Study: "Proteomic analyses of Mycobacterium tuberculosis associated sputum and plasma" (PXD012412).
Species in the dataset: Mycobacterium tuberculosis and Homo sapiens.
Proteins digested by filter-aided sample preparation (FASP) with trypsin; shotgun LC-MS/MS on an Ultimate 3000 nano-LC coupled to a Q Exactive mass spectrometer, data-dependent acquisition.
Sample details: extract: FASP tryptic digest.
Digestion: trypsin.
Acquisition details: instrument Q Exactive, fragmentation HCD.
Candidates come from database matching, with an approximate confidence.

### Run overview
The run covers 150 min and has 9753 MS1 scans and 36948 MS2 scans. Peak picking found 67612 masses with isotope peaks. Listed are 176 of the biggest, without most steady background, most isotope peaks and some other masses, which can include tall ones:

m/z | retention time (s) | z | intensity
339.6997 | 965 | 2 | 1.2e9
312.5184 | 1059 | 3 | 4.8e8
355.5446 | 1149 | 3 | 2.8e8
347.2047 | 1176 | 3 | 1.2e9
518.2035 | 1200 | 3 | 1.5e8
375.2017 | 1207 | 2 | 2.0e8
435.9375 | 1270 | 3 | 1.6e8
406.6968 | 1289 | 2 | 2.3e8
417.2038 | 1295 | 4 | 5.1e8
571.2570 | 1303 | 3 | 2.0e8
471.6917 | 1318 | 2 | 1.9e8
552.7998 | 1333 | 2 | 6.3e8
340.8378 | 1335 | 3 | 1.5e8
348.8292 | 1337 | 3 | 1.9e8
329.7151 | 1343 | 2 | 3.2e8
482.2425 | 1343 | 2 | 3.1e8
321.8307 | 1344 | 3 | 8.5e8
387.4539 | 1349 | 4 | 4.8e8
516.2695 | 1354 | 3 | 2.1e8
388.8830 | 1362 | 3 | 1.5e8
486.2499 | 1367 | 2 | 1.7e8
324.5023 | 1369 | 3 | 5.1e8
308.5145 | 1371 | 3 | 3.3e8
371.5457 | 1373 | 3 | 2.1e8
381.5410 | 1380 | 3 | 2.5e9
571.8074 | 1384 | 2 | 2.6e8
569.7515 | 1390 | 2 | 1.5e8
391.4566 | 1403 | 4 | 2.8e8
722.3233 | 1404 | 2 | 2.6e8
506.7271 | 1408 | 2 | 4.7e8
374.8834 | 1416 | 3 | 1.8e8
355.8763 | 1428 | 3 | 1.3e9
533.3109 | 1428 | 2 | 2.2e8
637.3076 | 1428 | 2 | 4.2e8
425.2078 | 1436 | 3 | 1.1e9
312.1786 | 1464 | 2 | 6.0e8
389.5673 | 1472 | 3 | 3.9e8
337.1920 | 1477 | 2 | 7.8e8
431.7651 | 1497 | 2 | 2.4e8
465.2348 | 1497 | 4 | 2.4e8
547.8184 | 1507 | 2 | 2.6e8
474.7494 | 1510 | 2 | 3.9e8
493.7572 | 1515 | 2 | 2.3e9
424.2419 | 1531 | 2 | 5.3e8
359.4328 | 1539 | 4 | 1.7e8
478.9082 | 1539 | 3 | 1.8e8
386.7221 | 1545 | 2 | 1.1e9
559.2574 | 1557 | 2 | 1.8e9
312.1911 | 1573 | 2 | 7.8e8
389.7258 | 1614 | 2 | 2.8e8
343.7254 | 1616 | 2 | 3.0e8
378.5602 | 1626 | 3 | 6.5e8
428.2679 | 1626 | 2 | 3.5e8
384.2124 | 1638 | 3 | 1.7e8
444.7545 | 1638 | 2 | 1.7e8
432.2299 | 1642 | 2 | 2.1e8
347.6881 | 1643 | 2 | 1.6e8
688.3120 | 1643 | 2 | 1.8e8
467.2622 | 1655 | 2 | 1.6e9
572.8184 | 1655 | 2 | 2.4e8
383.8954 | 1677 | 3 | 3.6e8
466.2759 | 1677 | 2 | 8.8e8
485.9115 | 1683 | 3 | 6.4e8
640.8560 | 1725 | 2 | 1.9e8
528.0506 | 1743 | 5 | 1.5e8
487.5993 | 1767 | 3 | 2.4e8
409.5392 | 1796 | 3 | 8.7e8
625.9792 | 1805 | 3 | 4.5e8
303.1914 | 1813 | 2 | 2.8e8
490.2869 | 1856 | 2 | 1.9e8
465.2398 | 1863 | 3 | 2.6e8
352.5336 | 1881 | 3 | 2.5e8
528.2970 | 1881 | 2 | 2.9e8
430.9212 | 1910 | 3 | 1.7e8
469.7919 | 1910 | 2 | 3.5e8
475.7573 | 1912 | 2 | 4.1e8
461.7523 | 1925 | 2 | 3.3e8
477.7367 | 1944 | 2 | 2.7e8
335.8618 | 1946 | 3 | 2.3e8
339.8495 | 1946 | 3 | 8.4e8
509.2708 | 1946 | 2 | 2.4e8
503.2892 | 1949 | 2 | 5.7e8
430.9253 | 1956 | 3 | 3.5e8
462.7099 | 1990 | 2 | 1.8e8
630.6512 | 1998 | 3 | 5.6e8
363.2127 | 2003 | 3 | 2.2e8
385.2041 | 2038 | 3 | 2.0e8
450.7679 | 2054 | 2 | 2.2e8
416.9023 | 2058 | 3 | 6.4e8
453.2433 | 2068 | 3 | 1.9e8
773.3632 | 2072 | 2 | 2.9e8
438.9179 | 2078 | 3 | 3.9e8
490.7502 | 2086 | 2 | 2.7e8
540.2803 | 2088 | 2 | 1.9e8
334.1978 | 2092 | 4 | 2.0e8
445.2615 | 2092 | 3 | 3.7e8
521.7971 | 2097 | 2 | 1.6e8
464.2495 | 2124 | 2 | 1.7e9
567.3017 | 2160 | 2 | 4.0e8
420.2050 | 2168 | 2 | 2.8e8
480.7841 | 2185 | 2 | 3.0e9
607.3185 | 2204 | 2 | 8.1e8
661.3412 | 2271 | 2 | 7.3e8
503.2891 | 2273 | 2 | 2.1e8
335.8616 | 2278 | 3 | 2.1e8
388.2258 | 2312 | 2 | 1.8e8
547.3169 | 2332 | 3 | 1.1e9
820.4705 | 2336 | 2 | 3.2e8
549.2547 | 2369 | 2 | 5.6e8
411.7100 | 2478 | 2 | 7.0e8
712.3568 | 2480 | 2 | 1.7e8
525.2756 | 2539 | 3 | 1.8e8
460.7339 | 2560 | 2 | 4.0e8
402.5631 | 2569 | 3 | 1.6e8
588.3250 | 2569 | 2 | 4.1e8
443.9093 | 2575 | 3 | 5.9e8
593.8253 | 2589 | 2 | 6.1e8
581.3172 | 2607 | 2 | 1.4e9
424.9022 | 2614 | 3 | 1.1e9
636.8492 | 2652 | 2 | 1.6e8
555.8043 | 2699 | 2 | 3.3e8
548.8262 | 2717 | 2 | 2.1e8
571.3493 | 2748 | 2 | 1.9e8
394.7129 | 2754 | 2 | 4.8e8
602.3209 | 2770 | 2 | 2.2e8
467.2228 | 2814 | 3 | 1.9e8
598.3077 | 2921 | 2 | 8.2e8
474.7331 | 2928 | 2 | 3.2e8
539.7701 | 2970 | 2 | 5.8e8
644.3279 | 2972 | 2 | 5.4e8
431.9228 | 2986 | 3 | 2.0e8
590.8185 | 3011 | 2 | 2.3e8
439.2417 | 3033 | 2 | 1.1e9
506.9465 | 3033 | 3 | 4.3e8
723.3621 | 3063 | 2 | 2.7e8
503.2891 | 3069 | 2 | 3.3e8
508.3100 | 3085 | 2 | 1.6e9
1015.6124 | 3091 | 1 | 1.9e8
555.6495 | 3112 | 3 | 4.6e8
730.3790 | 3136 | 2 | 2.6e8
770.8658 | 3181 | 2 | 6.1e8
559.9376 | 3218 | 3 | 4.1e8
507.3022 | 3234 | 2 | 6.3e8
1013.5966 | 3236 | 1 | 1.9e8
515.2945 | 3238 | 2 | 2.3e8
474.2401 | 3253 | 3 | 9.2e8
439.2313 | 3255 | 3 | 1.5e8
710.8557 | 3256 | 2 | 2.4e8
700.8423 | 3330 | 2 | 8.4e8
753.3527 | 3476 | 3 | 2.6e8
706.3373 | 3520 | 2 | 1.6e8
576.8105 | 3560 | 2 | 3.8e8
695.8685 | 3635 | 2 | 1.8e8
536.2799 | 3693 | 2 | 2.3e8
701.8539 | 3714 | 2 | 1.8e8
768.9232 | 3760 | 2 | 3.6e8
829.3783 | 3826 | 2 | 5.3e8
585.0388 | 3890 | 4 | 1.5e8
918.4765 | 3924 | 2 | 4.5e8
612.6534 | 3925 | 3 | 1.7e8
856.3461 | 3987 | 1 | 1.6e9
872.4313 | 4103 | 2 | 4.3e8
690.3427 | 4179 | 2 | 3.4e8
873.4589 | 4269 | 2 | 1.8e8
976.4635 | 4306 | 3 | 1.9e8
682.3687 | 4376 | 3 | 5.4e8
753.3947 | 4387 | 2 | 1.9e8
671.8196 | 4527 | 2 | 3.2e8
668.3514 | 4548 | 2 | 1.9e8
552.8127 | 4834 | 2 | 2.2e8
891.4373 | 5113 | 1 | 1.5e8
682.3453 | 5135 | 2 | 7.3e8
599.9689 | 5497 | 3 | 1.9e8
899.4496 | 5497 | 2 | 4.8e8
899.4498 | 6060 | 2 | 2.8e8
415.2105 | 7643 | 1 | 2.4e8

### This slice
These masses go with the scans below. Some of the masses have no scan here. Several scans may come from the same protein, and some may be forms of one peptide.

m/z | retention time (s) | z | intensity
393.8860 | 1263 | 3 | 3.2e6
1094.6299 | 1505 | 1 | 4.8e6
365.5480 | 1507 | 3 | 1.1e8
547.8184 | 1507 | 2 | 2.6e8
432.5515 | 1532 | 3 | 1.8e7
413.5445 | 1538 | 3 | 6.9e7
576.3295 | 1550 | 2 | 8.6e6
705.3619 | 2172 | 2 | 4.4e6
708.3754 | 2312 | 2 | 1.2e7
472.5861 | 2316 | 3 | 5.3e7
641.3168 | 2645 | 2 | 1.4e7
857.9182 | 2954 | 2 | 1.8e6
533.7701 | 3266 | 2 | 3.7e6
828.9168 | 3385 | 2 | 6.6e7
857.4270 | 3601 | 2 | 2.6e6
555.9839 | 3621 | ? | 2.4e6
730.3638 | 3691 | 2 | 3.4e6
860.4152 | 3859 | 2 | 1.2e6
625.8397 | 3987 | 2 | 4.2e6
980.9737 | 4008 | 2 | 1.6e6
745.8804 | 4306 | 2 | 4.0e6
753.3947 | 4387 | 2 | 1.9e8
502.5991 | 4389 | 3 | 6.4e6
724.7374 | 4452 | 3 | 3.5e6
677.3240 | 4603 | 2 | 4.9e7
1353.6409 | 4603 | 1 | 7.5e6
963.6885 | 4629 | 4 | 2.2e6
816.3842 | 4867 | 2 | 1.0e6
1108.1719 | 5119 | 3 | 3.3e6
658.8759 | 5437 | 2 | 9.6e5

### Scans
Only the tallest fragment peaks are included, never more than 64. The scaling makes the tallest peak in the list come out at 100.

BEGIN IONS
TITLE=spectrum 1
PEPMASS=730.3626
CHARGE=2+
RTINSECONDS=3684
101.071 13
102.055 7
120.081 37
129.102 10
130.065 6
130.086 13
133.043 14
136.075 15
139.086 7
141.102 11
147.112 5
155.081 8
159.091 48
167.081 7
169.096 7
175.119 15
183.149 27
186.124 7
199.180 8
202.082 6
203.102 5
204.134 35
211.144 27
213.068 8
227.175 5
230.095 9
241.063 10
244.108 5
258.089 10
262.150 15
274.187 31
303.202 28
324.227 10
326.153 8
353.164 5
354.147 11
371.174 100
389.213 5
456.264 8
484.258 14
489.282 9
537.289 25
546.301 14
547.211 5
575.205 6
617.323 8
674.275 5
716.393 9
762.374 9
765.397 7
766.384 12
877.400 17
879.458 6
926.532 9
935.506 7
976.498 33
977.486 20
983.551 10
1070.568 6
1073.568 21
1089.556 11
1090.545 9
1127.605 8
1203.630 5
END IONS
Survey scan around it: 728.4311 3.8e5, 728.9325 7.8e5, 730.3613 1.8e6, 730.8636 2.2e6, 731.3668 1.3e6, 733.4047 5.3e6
Peak identities: nothing assigned
Proposed peptide: no confident match

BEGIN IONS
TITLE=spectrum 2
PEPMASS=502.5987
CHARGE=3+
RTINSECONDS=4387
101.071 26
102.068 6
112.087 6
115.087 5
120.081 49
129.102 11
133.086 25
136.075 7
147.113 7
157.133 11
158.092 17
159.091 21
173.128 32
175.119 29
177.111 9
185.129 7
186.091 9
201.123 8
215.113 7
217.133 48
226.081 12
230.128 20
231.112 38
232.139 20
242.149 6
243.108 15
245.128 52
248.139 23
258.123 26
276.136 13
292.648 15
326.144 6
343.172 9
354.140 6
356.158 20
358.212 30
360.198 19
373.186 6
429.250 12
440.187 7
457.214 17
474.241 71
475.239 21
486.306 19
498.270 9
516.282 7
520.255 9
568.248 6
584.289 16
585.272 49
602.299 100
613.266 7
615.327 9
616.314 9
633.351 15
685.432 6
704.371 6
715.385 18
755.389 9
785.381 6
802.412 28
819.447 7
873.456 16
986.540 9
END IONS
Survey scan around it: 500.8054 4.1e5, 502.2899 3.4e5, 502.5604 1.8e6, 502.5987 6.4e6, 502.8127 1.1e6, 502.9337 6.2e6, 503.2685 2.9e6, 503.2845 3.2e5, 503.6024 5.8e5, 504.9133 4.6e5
Peak identities: 602.299: y5; 474.241: y4; 245.128: FP internal; 120.081: immonium F; 585.272: y5-17; 217.133: FP-28 internal; 173.128: SI-28 internal; 358.212: PFL internal; 175.119: y1; 802.412: y7; 258.123: b2-18; 101.071: a1; 248.139: a2; 232.139: y2; 356.158: b3-17; 360.198: y3; 715.385: y6; 158.092: y1-17; 457.214: y4-17; 873.456: y8; 243.108: QN internal; 633.351: b5; 276.136: b2; 429.250: PFLA internal; 157.133: LA-28 internal; 615.327: b5-18; 986.540: y9; 616.314: b5-17; 520.255: b4; 343.172: y3-17; 201.123: SI internal; 516.282: PFLAS internal; 215.113: y2-17; 185.129: LA internal; 112.087: immonium R-17; 242.149: IQ internal; 704.371: b6; 373.186: b3; 785.381: y7-17
Proposed peptide: QFPFLASIQNQGR (confidence 0.99)
From: Azurocidin (AZU1, P20160)

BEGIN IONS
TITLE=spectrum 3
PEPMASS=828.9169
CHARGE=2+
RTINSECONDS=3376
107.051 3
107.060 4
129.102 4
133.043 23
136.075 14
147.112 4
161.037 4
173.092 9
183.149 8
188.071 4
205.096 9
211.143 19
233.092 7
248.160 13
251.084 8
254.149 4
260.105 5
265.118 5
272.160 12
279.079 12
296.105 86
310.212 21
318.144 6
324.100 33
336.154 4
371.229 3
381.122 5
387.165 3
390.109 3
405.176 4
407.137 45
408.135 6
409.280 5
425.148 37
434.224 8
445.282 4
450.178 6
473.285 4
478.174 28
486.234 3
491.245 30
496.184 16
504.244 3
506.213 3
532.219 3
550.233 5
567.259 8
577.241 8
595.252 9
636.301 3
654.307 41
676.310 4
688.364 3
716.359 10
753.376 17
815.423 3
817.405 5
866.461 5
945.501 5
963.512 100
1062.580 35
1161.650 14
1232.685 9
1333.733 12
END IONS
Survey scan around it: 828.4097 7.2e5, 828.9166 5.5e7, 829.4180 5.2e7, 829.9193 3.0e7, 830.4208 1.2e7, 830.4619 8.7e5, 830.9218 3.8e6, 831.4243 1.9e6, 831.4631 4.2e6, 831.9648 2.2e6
Peak identities: 963.512: y9; 296.105: a2; 407.137: b3-18; 654.307: y6; 425.148: b3; 1062.580: y10; 324.100: b2; 491.245: y5; 478.174: b4-18; 133.043: a1; 310.212: VPL internal; 211.143: PL internal; 753.376: y7; 496.184: b4; 1161.650: y11; 136.075: immonium Y; 248.160: y2; 272.160: TAV internal; 1333.733: y13; 595.252: b5; 1232.685: y12; 173.092: TA internal; 434.224: y4; 577.241: b5-18; 183.149: PL-28 internal; 567.259: a5; 318.144: YTA-18 internal; 866.461: y8; 945.501: y9-18; 265.118: YT internal; 409.280: VVPL internal; 147.112: y1; 254.149: TAV-18 internal; 336.154: YTA internal; 129.102: y1-18; 676.310: b6-18; 371.229: TAVV internal; 636.301: y6-18
Proposed peptide: C[+57.0215]YTAVVPLVYGGETK (confidence 0.99)
From: Immunoglobulin J chain (JCHAIN, P01591)

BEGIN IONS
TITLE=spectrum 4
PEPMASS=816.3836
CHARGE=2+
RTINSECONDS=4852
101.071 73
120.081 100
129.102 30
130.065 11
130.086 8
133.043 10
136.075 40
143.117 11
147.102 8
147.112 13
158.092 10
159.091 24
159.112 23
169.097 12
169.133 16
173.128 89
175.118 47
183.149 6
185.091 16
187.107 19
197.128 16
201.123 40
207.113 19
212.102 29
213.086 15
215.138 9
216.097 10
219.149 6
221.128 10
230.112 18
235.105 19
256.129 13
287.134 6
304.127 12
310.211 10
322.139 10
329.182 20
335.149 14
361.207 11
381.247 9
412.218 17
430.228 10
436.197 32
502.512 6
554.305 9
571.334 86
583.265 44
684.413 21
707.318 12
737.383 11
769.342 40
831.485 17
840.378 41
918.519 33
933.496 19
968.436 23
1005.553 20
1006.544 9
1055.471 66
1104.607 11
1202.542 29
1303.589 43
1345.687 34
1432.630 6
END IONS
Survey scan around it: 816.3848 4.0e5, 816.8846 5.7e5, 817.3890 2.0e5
Peak identities: 120.081: immonium F; 173.128: a2; 101.071: immonium Q; 1055.471: y8; 175.118: y1; 583.265: y4; 1303.589: y10; 840.378: y6; 769.342: y5; 201.123: b2; 436.197: y3; 1202.542: y9; 212.102: QT-18 internal; 159.091: immonium W; 968.436: y7; 329.182: b3; 235.105: FS internal; 207.113: FS-28 internal; 230.112: QT internal; 412.218: b4-18; 335.149: y2; 707.318: y11-18(2+); 430.228: b4; 158.092: y1-17; 133.043: immonium C(cam); 216.097: SQ internal; 287.134: SQA internal
Proposed peptide: SLQTFSQAWFTC[+57.0215]R (confidence 0.99)
From: Bone marrow proteoglycan (PRG2, P13727)

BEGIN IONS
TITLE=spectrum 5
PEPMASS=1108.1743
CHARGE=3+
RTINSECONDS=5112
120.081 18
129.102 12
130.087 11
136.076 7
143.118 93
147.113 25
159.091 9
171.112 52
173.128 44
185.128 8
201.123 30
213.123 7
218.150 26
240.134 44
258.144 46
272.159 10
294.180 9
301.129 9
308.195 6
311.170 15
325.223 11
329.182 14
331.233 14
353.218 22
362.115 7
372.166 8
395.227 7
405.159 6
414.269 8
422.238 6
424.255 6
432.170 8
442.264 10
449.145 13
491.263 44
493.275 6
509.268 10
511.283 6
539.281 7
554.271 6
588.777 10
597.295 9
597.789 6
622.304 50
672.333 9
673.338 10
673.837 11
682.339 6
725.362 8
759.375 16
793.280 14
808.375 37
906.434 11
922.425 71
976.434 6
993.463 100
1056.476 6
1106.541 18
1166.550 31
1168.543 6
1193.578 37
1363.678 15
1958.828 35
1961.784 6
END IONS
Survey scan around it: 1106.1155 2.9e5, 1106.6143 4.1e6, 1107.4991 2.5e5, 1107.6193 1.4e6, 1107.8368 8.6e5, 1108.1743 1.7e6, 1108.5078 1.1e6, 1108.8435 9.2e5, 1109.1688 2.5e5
Peak identities: 143.118: a2; 171.112: b2; 258.144: b3; 240.134: b3-18; 1958.828: y17-17; 353.218: b4-18; 673.837: b12(2+) iso1; 673.338: b12(2+); 272.159: SLA internal; 442.264: b5; 159.091: immonium W; 725.362: b7-17; 414.269: a5; 432.170: NWM internal; 372.166: ANW internal; 539.281: b6-17; 136.076: immonium Y; 424.255: b5-18
Proposed peptide: GISLANWMC[+57.0215]LAKWESGYN[+0.9840]TRATNYNAGDR with an M+2 precursor (confidence 0.15) / GISLANWMC[+57.0215]LAKWESGYNTRATN[+0.9840]YNAGDR with an M+2 precursor (confidence 0.15) / GISLANWMC[+57.0215]LAKWESGYNTRATNYN[+0.9840]AGDR with an M+2 precursor (confidence 0.15) / GISLAN[+0.9840]WMC[+57.0215]LAKWESGYNTRATNYNAGDR with an M+2 precursor (confidence 0.10)
From: Lysozyme C (LYZ, P61626), if the peptide is right

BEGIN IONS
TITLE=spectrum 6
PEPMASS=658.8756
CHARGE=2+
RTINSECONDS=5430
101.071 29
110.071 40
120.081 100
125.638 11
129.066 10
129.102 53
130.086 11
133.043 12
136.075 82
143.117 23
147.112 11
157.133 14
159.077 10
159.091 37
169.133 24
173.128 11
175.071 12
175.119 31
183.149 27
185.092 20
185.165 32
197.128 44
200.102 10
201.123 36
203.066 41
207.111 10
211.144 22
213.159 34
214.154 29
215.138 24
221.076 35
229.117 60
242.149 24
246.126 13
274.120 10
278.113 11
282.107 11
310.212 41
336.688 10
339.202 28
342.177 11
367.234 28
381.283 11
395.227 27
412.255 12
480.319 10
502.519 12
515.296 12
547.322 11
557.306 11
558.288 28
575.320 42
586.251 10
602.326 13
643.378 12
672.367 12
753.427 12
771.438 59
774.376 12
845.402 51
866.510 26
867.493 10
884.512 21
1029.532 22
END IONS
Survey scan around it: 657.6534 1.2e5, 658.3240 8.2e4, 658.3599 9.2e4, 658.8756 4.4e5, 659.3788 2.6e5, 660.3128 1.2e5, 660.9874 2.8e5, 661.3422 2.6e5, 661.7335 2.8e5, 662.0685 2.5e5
Peak identities: 136.075: immonium Y; 771.438: b7; 575.320: b5; 203.066: y2-18; 310.212: PVL internal; 221.076: y2; 101.071: a1; 214.154: a2; 558.288: b5-17; 395.227: b4-17; 866.510: b8-18; 242.149: b2; 884.512: b8; 753.427: b7-18; 412.255: b4; 672.367: b6; 547.322: a5; 557.306: b5-18; 867.493: b8-17
Proposed peptide: QIGLYPVLVIDS (confidence 0.99)
From: Polymeric immunoglobulin receptor (PIGR, P01833)

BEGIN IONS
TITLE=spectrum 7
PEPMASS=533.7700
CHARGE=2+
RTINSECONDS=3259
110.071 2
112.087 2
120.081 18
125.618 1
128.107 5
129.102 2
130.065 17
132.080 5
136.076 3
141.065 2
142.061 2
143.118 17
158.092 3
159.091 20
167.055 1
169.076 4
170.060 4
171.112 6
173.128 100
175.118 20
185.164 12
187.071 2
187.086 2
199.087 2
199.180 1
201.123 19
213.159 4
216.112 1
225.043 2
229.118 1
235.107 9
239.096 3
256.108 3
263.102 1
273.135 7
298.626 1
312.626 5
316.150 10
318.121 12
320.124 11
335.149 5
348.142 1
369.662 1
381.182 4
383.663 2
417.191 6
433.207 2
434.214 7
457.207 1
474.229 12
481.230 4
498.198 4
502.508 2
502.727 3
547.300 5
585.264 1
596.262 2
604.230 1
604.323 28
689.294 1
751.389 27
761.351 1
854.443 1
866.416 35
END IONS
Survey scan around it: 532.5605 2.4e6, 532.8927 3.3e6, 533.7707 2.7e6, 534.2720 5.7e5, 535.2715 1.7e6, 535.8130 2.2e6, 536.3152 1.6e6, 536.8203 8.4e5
Peak identities: 173.128: a2; 866.416: y7; 604.323: y5; 751.389: y6; 175.118: y1; 201.123: b2; 120.081: immonium F; 143.118: GL-28 internal; 185.164: LV-28 internal; 318.121: y2-17; 320.124: DFG internal; 316.150: b3; 235.107: DF-28 internal; 434.214: y3; 171.112: GL internal; 417.191: y3-17; 335.149: y2; 547.300: y4; 213.159: LV internal; 158.092: y1-17; 433.207: LDFG internal; 112.087: immonium R-17; 263.102: DF internal; 229.118: LD internal
Proposed peptide: SLDFGLVC[+57.0215]R (confidence 0.99)
From: Mucin-5B (MUC5B, Q9HC84)

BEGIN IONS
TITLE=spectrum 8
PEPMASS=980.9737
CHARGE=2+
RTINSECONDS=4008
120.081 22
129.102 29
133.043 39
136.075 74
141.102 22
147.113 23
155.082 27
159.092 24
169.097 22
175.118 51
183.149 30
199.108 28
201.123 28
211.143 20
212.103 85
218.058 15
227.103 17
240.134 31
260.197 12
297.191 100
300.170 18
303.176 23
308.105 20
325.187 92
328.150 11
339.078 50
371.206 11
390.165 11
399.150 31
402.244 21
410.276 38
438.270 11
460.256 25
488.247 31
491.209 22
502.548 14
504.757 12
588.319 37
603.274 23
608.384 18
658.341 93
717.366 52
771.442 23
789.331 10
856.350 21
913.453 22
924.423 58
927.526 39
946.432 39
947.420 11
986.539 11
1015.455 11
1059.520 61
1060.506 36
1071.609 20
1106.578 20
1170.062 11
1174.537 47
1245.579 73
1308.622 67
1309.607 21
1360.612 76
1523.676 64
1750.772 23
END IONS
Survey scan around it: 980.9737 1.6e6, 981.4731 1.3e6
Peak identities: 297.191: a4; 325.187: b4; 212.103: PGG internal; 1360.612: y11; 136.075: immonium Y; 1245.579: y10; 1523.676: y12; 1059.520: y8; 924.423: y16(2+); 717.366: y5; 175.118: y1; 1174.537: y9; 946.432: y7; 410.276: a5; 588.319: y4; 488.247: PGGIY internal; 183.149: a2; 155.082: PG internal; 159.092: immonium W; 303.176: y2; 1750.772: y15; 603.274: PGGIYD internal; 402.244: y3; 211.143: b2; 438.270: b5
Proposed peptide: IPGGIYDADLNDEWVQR (confidence 0.99)
From: Cystatin-S (CST4, P01036)

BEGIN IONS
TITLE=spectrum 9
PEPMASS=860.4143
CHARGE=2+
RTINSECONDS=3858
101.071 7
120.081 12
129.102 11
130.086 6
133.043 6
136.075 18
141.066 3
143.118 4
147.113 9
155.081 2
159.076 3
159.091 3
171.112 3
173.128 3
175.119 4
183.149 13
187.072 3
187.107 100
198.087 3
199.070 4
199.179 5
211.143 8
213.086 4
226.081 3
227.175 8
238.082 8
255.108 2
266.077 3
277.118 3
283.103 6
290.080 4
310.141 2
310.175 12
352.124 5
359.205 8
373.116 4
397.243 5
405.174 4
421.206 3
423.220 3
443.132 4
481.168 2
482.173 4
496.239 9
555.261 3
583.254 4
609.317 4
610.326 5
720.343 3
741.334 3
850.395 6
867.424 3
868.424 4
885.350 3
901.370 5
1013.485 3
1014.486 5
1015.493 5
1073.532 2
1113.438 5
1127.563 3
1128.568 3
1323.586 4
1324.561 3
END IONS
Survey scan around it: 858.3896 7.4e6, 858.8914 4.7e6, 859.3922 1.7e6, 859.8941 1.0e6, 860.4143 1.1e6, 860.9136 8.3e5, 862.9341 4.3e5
Peak identities: 187.107: y2; 101.071: immonium Q; 133.043: immonium C(cam); 901.370: b8; 397.243: y4; 373.116: C[+57.0215]PD internal; 1323.586: b12; 423.220: PDPL internal; 741.334: b7; 310.141: PDP internal
Proposed peptide: LDGPTEQC[+57.0215]PDPLPLPA (confidence 0.80)
From: Mucin-5B (MUC5B, Q9HC84), if the peptide is right

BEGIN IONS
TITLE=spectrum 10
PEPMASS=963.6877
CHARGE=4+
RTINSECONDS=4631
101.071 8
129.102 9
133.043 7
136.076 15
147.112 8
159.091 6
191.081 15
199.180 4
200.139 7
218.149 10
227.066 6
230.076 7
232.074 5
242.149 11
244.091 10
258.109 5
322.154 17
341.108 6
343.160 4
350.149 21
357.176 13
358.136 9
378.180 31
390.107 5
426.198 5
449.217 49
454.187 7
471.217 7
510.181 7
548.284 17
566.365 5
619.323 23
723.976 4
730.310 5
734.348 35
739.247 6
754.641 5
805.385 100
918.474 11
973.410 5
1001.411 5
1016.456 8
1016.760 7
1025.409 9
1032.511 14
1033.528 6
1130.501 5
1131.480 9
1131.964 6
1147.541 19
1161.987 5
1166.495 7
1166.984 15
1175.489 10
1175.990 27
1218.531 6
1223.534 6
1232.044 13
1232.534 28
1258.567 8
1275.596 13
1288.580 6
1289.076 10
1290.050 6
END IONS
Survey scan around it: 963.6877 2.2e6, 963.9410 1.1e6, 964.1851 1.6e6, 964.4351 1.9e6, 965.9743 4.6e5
Peak identities: 805.385: y8; 449.217: y4; 734.348: y7; 378.180: y3; 1175.990: b21(2+) iso1; 619.323: y6; 350.149: b2; 1147.541: y11; 322.154: a2; 548.284: y5; 136.076: immonium Y; 1166.984: b21-17(2+); 1032.511: y10; 1232.044: b22(2+); 357.176: LQD internal; 1275.596: y12; 918.474: y9; 242.149: LQ internal; 244.091: QD internal; 1289.076: b23(2+) iso1; 218.149: y2; 1175.489: b21(2+); 1025.409: b8; 129.102: y1-18; 358.136: QDN internal; 1258.567: y12-17; 101.071: immonium Q; 147.112: y1; 510.181: b3; 230.076: ND internal; 471.217: LQDN internal; 200.139: y2-18; 133.043: immonium C(cam); 1166.495: b21-18(2+); 159.091: immonium W; 739.247: b5; 1288.580: b23(2+); 258.109: ADA internal; 390.107: C[+57.0215]ND internal; 1130.501: y11-17; 232.074: AC[+57.0215] internal; 343.160: DNI internal
Proposed peptide: YWC[+57.0215]NDGKTPGAVNAC[+57.0215]HLSC[+57.0215]SALLQDNIADAVAC[+57.0215]AK with an M+1 precursor (confidence 0.75) / YWC[+57.0215]NDGKTPGAVN[+0.9840]AC[+57.0215]HLSC[+57.0215]SALLQDNIADAVAC[+57.0215]AK (confidence 0.15)
The extra dalton could be deamidation or an isotope peak.
From: Lysozyme C (LYZ, P61626)

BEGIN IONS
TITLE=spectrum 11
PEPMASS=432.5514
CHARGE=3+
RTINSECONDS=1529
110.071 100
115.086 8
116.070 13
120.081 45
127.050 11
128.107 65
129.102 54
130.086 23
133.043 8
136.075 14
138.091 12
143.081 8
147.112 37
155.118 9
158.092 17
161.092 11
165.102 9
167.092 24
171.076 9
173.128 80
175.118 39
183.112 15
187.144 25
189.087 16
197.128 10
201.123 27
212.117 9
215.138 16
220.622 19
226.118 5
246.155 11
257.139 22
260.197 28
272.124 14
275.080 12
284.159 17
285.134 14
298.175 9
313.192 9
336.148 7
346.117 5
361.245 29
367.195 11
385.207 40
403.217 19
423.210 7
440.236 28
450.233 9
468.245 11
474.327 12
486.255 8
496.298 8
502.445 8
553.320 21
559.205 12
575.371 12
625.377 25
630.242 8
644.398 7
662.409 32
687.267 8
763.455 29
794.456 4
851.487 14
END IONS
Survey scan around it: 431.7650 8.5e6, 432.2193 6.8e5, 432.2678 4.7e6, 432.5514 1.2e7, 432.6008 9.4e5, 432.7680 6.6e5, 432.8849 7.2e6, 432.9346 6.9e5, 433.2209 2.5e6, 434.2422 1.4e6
Peak identities: 110.071: immonium H; 120.081: immonium F; 175.118: y1; 440.236: y3; 257.139: a2; 553.320: y4; 220.622: y3(2+); 158.092: y1-17; 851.487: y8; 285.134: b2; 559.205: b5; 275.080: C[+57.0215]GG internal; 246.155: y2; 630.242: b6; 133.043: immonium C(cam); 423.210: y3-17; 346.117: C[+57.0215]GGA internal; 794.456: y7
Proposed peptide: HFC[+57.0215]GGALIH[+57.0215]AR (confidence 0.90)
From: Azurocidin (AZU1, P20160)

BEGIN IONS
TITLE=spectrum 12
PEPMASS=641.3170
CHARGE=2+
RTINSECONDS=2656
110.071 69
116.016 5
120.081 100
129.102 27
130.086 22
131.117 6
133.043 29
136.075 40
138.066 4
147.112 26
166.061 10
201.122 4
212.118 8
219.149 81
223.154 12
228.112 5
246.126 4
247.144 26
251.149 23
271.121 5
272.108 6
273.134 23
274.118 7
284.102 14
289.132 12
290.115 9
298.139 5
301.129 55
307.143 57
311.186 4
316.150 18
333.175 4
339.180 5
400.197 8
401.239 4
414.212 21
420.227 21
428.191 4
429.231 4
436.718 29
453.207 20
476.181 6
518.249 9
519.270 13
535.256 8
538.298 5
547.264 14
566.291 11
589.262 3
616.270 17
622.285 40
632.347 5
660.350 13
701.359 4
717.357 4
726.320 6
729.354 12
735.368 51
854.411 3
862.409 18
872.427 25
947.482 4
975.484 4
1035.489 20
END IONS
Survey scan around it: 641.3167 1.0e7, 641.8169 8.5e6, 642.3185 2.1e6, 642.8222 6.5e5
Peak identities: 120.081: immonium F; 219.149: a2; 110.071: immonium H; 307.143: y2; 301.129: YH internal; 735.368: y6; 622.285: y5; 136.075: immonium Y; 133.043: immonium C(cam); 436.718: y7(2+); 129.102: y1-18; 247.144: b2; 147.112: y1; 872.427: y7; 273.134: YH-28 internal; 251.149: HL internal; 130.086: y1-17; 414.212: YHL internal; 420.227: y3; 453.207: HLSD internal; 1035.489: y8; 862.409: b7; 316.150: LSD internal; 547.264: b4; 660.350: b5; 519.270: a4; 223.154: HL-28 internal; 289.132: y2-18; 518.249: y8(2+); 290.115: y2-17; 400.197: VYH internal; 535.256: y4; 476.181: SDLC[+57.0215] internal; 298.139: LSD-18 internal; 429.231: LSDL internal; 975.484: b8; 717.357: y6-18; 201.122: LS internal; 854.411: y7-18
Proposed peptide: FVYHLSDLC[+57.0215]K (confidence 0.99)
From: Immunoglobulin J chain (JCHAIN, P01591)

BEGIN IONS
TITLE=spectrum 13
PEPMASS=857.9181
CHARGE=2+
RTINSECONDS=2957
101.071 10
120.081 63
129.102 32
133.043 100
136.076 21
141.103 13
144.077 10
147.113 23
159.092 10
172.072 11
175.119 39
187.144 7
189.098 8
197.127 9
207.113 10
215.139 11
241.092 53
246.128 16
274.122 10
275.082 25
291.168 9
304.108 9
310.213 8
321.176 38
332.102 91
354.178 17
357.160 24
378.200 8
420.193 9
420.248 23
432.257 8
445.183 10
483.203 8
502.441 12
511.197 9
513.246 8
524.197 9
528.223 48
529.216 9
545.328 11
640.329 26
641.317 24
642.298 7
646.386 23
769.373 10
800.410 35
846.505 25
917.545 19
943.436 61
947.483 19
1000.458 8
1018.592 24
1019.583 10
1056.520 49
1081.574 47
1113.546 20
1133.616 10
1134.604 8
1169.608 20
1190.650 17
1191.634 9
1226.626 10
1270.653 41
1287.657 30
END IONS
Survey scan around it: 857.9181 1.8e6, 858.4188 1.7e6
Peak identities: 133.043: immonium C(cam); 332.102: b3; 943.436: y9; 1056.520: y10; 528.223: b5-18; 1270.653: y12; 321.176: y3; 129.102: y1-18; 640.329: y6; 147.113: y1; 420.248: y4; 136.076: immonium Y; 1169.608: y11; 172.072: b2; 445.183: b4; 769.373: y7; 144.077: a2; 304.108: a3; 420.193: y8-17(2+)
Proposed peptide: [+57.0215]-GGC[+57.0215]ITLISSEGYVSSK (confidence 0.70)
From: Polymeric immunoglobulin receptor (PIGR, P01833), if the peptide is right

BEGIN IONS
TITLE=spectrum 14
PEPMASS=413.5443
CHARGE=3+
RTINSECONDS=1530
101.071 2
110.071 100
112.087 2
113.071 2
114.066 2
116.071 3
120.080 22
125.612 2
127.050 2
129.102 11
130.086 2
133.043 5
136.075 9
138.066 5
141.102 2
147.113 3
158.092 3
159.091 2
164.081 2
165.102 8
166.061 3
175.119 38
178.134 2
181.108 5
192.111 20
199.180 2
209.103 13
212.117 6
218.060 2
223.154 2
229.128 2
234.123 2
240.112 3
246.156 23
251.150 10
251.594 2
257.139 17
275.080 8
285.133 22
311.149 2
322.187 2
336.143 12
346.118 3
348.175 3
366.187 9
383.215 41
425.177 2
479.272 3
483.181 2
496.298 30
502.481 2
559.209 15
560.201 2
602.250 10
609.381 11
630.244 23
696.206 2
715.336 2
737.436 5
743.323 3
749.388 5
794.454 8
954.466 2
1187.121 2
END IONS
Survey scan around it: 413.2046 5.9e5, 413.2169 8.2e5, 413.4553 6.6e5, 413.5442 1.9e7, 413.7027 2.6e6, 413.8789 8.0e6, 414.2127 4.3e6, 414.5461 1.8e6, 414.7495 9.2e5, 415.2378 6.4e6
Compared with scan 11, this peptide measures about 57.02 Da lighter. The peaks in common include scan 11's b2, b5, b6, y1 and y2. Shifted by that mass, divided by the ion's charge: that scan's y3 to 383.215, y3(2+) to 192.111, y4 to 496.298, y7 to 737.436, y8 to 794.454.
Peak identities: 110.071: immonium H; 383.215: y3; 175.119: y1; 496.298: y4; 246.156: y2; 630.244: b6; 120.080: immonium F; 285.133: b2; 192.111: y3(2+); 257.139: a2; 559.209: b5; 209.103: HA internal; 609.381: y5; 602.250: a6; 251.150: IH internal; 366.187: y3-17; 794.454: y8; 275.080: C[+57.0215]GG internal; 181.108: HA-28 internal; 737.436: y7; 133.043: immonium C(cam); 743.323: b7; 158.092: y1-17; 346.118: C[+57.0215]GGA internal; 479.272: y4-17; 322.187: IHA internal; 112.087: immonium R-17; 218.060: C[+57.0215]G internal; 223.154: IH-28 internal; 229.128: y2-17; 715.336: a7; 251.594: b4(2+)
Proposed peptide: HFC[+57.0215]GGALIHAR (confidence 0.99)
From: Azurocidin (AZU1, P20160)

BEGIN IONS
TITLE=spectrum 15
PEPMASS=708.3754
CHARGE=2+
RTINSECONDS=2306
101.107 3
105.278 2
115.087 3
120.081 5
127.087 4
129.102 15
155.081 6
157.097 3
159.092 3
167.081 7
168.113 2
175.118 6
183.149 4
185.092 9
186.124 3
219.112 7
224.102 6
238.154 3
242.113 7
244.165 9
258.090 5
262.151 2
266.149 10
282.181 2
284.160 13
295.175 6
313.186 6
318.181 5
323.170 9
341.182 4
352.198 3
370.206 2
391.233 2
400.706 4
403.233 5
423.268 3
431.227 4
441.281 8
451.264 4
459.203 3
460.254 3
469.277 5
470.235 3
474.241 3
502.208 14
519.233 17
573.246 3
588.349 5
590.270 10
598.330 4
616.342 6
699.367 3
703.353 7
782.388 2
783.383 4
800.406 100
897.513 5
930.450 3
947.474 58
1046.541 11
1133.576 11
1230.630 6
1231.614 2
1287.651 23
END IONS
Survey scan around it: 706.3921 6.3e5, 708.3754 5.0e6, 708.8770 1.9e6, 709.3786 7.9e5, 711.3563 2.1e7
Peak identities: 800.406: y7; 947.474: y8; 1287.651: y12; 519.233: y4; 502.208: y4-17; 284.160: PSV internal; 1046.541: y9; 1133.576: y10; 266.149: b3-17; 590.270: y5; 185.092: PS internal; 441.281: a5; 703.353: y6; 167.081: PS-18 internal; 242.113: GPS internal; 224.102: GPS-18 internal; 616.342: b6; 175.118: y1; 1230.630: y11; 155.081: GP internal; 588.349: a6; 469.277: b5; 897.513: b9; 120.081: immonium F; 258.090: PC[+57.0215] internal; 451.264: b5-18; 783.383: y7-17; 341.182: GPSV internal; 431.227: PSVF internal; 598.330: b6-18; 400.706: y7(2+); 127.087: GP-28 internal; 573.246: y5-17; 352.198: b4-18; 101.107: a1; 186.124: b2; 699.367: prec-18(2+); 930.450: y8-17; 157.097: PS-28 internal; 474.241: y8(2+); 262.151: y2; 282.181: PLA internal; 168.113: b2-18; 782.388: y7-18; 370.206: b4
Proposed peptide: KGPSVFPLAPC[+57.0215]SR (confidence 0.99)
From: Immunoglobulin heavy constant gamma 4 (IGHG4, P01861) (or a close relative)

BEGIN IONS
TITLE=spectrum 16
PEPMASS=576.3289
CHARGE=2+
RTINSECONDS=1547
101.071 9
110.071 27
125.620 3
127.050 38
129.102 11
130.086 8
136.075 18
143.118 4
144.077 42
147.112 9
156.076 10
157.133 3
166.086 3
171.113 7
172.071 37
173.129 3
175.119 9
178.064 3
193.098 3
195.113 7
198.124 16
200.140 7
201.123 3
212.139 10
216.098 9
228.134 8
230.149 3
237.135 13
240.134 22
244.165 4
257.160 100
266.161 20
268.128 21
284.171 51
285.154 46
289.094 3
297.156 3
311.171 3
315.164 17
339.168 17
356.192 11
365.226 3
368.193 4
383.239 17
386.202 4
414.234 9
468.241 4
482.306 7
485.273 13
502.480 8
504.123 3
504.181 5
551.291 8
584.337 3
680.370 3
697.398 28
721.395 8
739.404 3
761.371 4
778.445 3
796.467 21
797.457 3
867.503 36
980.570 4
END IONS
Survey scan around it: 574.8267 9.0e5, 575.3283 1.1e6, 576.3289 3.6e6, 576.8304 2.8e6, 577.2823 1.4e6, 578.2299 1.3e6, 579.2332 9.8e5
Peak identities: 257.160: a2; 284.171: y2; 285.154: b2; 144.077: a1; 172.071: b1; 867.503: y8; 697.398: y6; 110.071: immonium H; 796.467: y7; 268.128: b2-17; 266.161: y2-18; 315.164: VSQ internal; 383.239: y3; 339.168: b3-17; 237.135: VH internal; 356.192: b3; 129.102: y1-18; 101.071: immonium Q; 414.234: VSQV internal; 216.098: SQ internal; 147.112: y1; 130.086: y1-17; 228.134: QV internal; 171.113: AV internal; 482.306: y4; 200.140: QV-28 internal; 386.202: AVSQ internal; 143.118: AV-28 internal; 297.156: VSQ-18 internal; 365.226: y3-18; 680.370: y6-17
Proposed peptide: [+57.0215]-NLAVSQVVHK (confidence 0.80)
From: Alpha-1-antichymotrypsin (SERPINA3, P01011), if the peptide is right

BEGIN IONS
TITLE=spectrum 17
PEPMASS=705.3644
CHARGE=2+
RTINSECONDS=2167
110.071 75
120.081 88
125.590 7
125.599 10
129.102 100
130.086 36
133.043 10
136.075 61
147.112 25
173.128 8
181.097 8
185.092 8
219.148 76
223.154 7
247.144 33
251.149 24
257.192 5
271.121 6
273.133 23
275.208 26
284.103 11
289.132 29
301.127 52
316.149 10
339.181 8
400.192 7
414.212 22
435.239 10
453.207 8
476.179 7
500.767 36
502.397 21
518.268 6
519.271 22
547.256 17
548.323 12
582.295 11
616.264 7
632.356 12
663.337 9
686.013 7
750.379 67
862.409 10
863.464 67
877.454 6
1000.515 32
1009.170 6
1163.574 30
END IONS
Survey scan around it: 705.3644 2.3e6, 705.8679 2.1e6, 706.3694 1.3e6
Relative to scan 12, the neutral mass is about 128.09 Da heavier. Recurring here: that scan's b2, b4, b7 and y1. Shifted by that mass: that scan's y2 to 435.239 (y3 here), y3 to 548.323 (y4 here), y4 to 663.337 (y5 here), y5 to 750.379 (y6 here), y6 to 863.464 (y7 here).
Peak identities: 129.102: y1-18; 120.081: immonium F; 219.148: a2; 110.071: immonium H; 863.464: y7; 750.379: y6; 136.075: immonium Y; 301.127: YH internal; 500.767: y8(2+); 130.086: y1-17; 247.144: b2; 1000.515: y8; 1163.574: y9; 289.132: C[+57.0215]K internal; 275.208: y2; 147.112: y1; 251.149: HL internal; 273.133: YH-28 internal; 519.271: a4; 414.212: YHL internal; 547.256: b4; 548.323: y4; 582.295: y9(2+); 862.409: b7; 435.239: y3; 316.149: LSD internal; 133.043: immonium C(cam); 663.337: y5; 453.207: HLSD internal; 476.179: SDLC[+57.0215] internal; 223.154: HL-28 internal
Proposed peptide: FVYHLSDLC[+57.0215]KK (confidence 0.99)
From: Immunoglobulin J chain (JCHAIN, P01591)

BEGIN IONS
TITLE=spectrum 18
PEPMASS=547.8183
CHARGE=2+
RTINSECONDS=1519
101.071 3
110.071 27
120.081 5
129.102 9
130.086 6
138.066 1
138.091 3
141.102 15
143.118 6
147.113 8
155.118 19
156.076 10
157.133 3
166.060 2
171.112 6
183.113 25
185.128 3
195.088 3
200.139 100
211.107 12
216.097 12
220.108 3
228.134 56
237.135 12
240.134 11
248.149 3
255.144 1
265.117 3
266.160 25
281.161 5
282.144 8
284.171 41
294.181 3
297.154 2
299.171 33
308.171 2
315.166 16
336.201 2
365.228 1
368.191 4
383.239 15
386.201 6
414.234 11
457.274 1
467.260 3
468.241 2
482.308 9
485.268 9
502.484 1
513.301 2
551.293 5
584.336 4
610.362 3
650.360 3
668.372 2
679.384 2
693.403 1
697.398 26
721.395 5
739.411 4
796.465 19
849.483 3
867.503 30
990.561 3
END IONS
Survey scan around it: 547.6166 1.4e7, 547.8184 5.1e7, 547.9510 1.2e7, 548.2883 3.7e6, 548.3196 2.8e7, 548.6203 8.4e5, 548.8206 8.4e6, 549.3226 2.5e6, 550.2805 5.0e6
Peak identities: 200.139: a2; 228.134: b2; 284.171: y2; 299.171: b3; 867.503: y8; 110.071: immonium H; 697.398: y6; 266.160: y2-18; 796.465: y7; 315.166: VSQ internal; 383.239: y3; 237.135: VH internal; 216.097: SQ internal; 211.107: b2-17; 414.234: VSQV internal; 129.102: y1-18; 485.268: b5; 482.308: y4; 147.113: y1; 282.144: b3-17; 386.201: AVSQ internal; 143.118: AV-28 internal; 130.086: y1-17; 171.112: AV internal; 281.161: b3-18; 101.071: immonium Q; 185.128: LA internal; 610.362: y5; 467.260: b5-18; 157.133: LA-28 internal; 297.154: VSQ-18 internal; 679.384: y6-18; 336.201: VVH internal; 468.241: b5-17; 457.274: a5; 365.228: y3-18
Proposed peptide: NLAVSQVVHK (confidence 0.99)
From: Alpha-1-antichymotrypsin (SERPINA3, P01011)

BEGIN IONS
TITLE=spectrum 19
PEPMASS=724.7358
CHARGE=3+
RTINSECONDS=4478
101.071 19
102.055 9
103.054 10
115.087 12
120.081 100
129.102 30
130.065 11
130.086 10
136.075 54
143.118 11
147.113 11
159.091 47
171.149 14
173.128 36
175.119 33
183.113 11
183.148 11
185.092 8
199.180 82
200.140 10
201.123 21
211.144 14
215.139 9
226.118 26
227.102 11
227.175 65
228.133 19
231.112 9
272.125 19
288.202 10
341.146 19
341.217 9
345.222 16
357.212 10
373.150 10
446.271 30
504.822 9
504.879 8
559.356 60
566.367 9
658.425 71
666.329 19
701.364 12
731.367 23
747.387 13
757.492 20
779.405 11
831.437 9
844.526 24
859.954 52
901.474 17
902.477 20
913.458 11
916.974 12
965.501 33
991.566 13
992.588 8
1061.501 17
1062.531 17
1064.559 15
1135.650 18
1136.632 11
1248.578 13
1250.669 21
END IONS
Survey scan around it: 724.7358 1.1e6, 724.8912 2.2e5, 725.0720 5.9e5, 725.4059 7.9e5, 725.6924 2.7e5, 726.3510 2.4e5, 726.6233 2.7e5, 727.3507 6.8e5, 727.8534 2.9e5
Peak identities: 120.081: immonium F; 199.180: a2; 658.425: y6; 227.175: b2; 559.356: y5; 859.954: y16(2+); 175.119: y1; 446.271: y4; 226.118: PQ internal; 844.526: y8; 1250.669: y12; 757.492: y7; 341.146: PQD internal; 228.133: LN internal; 101.071: immonium Q; 1135.650: y11; 345.222: y3; 916.974: y17(2+); 200.140: LN-28 internal; 288.202: y2; 341.217: LLN internal; 215.139: IT internal
Proposed peptide: ILLNPQDKDGSFSVVITGLR (confidence 0.99)
From: Polymeric immunoglobulin receptor (PIGR, P01833)

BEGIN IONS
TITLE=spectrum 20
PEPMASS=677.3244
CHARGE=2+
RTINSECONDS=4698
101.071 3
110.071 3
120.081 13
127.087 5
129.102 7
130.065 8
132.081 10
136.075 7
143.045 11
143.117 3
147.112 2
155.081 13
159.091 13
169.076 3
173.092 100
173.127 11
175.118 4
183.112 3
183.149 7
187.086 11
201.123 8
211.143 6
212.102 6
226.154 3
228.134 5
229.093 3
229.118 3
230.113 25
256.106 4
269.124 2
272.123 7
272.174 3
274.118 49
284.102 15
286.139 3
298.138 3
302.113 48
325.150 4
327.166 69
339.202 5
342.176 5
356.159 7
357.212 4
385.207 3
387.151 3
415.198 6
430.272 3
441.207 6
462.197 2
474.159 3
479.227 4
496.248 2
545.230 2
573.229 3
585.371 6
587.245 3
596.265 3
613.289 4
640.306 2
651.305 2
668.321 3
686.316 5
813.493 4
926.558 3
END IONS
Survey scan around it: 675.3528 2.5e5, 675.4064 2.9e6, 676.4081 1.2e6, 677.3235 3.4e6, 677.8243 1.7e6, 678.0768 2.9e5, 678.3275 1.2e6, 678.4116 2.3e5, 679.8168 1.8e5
Peak identities: 173.092: y2; 327.166: y4; 274.118: a2; 302.113: b2; 230.113: y3; 284.102: b2-18; 159.091: immonium W; 155.081: y2-18; 201.123: ID-28 internal; 272.123: DGV internal; 441.207: y5; 212.102: y3-18; 415.198: b3; 228.134: LN internal; 342.176: LNN internal; 686.316: b6; 385.207: IDGV internal; 286.139: IDG internal; 229.093: NN internal; 229.118: ID internal; 668.321: prec-18(2+); 587.245: b5; 651.305: y7-17; 269.124: NPG internal
Proposed peptide: DWIDGVLNNPGPG (confidence 0.99)
From: Azurocidin (AZU1, P20160)

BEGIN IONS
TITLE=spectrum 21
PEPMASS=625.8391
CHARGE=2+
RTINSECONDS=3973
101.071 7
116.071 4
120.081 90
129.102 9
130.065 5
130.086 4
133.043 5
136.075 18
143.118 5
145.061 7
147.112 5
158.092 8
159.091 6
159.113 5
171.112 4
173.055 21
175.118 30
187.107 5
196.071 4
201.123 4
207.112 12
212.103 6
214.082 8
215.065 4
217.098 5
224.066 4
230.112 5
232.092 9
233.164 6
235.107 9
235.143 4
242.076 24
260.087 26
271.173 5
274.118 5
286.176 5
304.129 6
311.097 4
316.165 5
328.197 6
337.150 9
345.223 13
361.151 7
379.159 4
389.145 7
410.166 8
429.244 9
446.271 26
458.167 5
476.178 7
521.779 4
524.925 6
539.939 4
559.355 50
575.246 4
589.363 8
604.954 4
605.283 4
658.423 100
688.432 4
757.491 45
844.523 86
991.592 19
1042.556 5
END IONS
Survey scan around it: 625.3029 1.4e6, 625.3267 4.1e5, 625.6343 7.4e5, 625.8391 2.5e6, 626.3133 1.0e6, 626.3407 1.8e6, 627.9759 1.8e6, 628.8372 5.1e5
Relative to scan 19, the neutral mass is about 921.52 Da lighter. Recurring here: scan 19's y1, y3, y4, y5, y6, y7 and y8.
Peak identities: 658.423: y6; 120.081: immonium F; 844.523: y8; 559.355: y5; 757.491: y7; 175.118: y1; 260.087: b3; 446.271: y4; 242.076: b3-18; 173.055: b2; 991.592: y9; 345.223: y3; 207.112: SF-28 internal; 235.107: SF internal; 232.092: a3; 429.244: y4-17; 158.092: y1-17; 145.061: a2; 389.145: b4-18; 476.178: b5-18; 328.197: y3-17; 143.118: GL-28 internal; 159.113: SV-28 internal; 187.107: SV internal; 217.098: SF-18 internal; 286.176: SVV internal; 271.173: y2-17; 575.246: b6-18; 379.159: GSFS internal; 171.112: GL internal
Proposed peptide: DGSFSVVITGLR (confidence 0.99)
From: Polymeric immunoglobulin receptor (PIGR, P01833)

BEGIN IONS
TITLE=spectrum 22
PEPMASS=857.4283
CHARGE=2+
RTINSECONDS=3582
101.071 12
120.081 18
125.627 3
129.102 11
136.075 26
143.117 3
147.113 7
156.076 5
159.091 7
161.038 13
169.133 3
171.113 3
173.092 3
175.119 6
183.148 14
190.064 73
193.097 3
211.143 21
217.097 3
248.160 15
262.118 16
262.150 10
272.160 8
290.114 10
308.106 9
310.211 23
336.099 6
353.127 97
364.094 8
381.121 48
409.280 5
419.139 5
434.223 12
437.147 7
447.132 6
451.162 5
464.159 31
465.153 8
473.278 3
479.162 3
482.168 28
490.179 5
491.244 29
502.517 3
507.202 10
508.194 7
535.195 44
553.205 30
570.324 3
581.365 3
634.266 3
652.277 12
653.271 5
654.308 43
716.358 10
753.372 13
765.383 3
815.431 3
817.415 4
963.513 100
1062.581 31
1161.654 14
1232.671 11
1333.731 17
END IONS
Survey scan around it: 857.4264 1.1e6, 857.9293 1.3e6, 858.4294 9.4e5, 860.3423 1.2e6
Relative to scan 3, this peptide measures about 57.02 Da heavier. Recurring here: that scan's y4, y5, y6, y7, y9, y10, y11 and y13. Shifted by that mass: scan 3's b2 to 381.121, b3 to 482.168, b4 to 553.205, b5 to 652.277.
Peak identities: 963.513: y9; 353.127: a2; 190.064: a1; 381.121: b2; 535.195: b4-18; 654.308: y6; 464.159: b3-18; 1062.581: y10; 553.205: b4; 491.244: y5; 482.168: b3; 136.075: immonium Y; 310.211: VPL internal; 211.143: PL internal; 1333.731: y13; 248.160: y2; 1161.654: y11; 183.148: PL-28 internal; 753.372: y7; 434.223: y4; 652.277: b5; 129.102: y1-18; 272.160: TAV internal; 147.113: y1; 409.280: VVPL internal; 634.266: b5-18; 143.117: AV-28 internal; 173.092: TA internal; 171.113: AV internal
Proposed peptide: [+57.0215]-C[+57.0215]YTAVVPLVYGGETK (confidence 0.60)
From: Immunoglobulin J chain (JCHAIN, P01591), if the peptide is right

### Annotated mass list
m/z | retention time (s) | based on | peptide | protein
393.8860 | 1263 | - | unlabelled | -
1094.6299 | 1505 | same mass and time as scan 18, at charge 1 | NLAVSQVVHK | SERPINA3
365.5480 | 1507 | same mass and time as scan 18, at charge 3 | NLAVSQVVHK | SERPINA3
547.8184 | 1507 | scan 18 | NLAVSQVVHK | SERPINA3
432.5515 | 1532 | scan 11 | HFC[+57.0215]GGALIH[+57.0215]AR | AZU1
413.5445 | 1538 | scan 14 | HFC[+57.0215]GGALIHAR | AZU1
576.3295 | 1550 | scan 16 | [+57.0215]-NLAVSQVVHK (uncertain) | SERPINA3, if the peptide is right
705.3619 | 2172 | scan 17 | FVYHLSDLC[+57.0215]KK | JCHAIN
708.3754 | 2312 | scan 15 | KGPSVFPLAPC[+57.0215]SR | IGHG4 (or a close relative)
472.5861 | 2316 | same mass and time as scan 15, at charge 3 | KGPSVFPLAPC[+57.0215]SR | IGHG4 (or a close relative)
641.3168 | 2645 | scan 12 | FVYHLSDLC[+57.0215]K | JCHAIN
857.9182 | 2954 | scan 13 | [+57.0215]-GGC[+57.0215]ITLISSEGYVSSK (uncertain) | PIGR, if the peptide is right
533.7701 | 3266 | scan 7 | SLDFGLVC[+57.0215]R | MUC5B
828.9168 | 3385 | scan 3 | C[+57.0215]YTAVVPLVYGGETK | JCHAIN
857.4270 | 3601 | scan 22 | [+57.0215]-C[+57.0215]YTAVVPLVYGGETK (uncertain) | JCHAIN, if the peptide is right
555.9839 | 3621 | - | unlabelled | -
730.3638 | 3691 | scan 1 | unlabelled | -
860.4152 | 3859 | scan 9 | LDGPTEQC[+57.0215]PDPLPLPA (uncertain) | MUC5B, if the peptide is right
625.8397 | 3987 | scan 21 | DGSFSVVITGLR | PIGR
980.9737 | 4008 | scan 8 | IPGGIYDADLNDEWVQR | CST4
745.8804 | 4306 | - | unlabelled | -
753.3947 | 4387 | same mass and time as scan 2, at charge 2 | QFPFLASIQNQGR | AZU1
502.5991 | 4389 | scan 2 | QFPFLASIQNQGR | AZU1
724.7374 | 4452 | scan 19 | ILLNPQDKDGSFSVVITGLR | PIGR
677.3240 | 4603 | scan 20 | DWIDGVLNNPGPG | AZU1
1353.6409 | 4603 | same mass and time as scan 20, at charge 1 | DWIDGVLNNPGPG | AZU1
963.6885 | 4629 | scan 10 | YWC[+57.0215]NDGKTPGAVNAC[+57.0215]HLSC[+57.0215]SALLQDNIADAVAC[+57.0215]AK with an M+1 precursor (uncertain) | LYZ
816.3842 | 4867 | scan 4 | SLQTFSQAWFTC[+57.0215]R | PRG2
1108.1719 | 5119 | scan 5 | GISLANWMC[+57.0215]LAKWESGYN[+0.9840]TRATNYNAGDR with an M+2 precursor (only a guess) | LYZ, if the peptide is right
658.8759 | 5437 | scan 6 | QIGLYPVLVIDS | PIGR

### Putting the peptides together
- Scans 2, 11, 14 and 20: 3 peptides of Azurocidin (AZU1, P20160). These scans cover residues 37-60 and 237-249 of its 251 residues.
- Scans 3, 12 and 17: 3 peptides of Immunoglobulin J chain (JCHAIN, P01591). These scans cover residues 83-93 and 131-145 of its 159 residues. Scan 22 may belong here too.
- Scans 6, 19 and 21: 3 peptides of Polymeric immunoglobulin receptor (PIGR, P01833). These scans cover residues 168-179 and 297-316 of its 764 residues. Scan 13 may belong here too.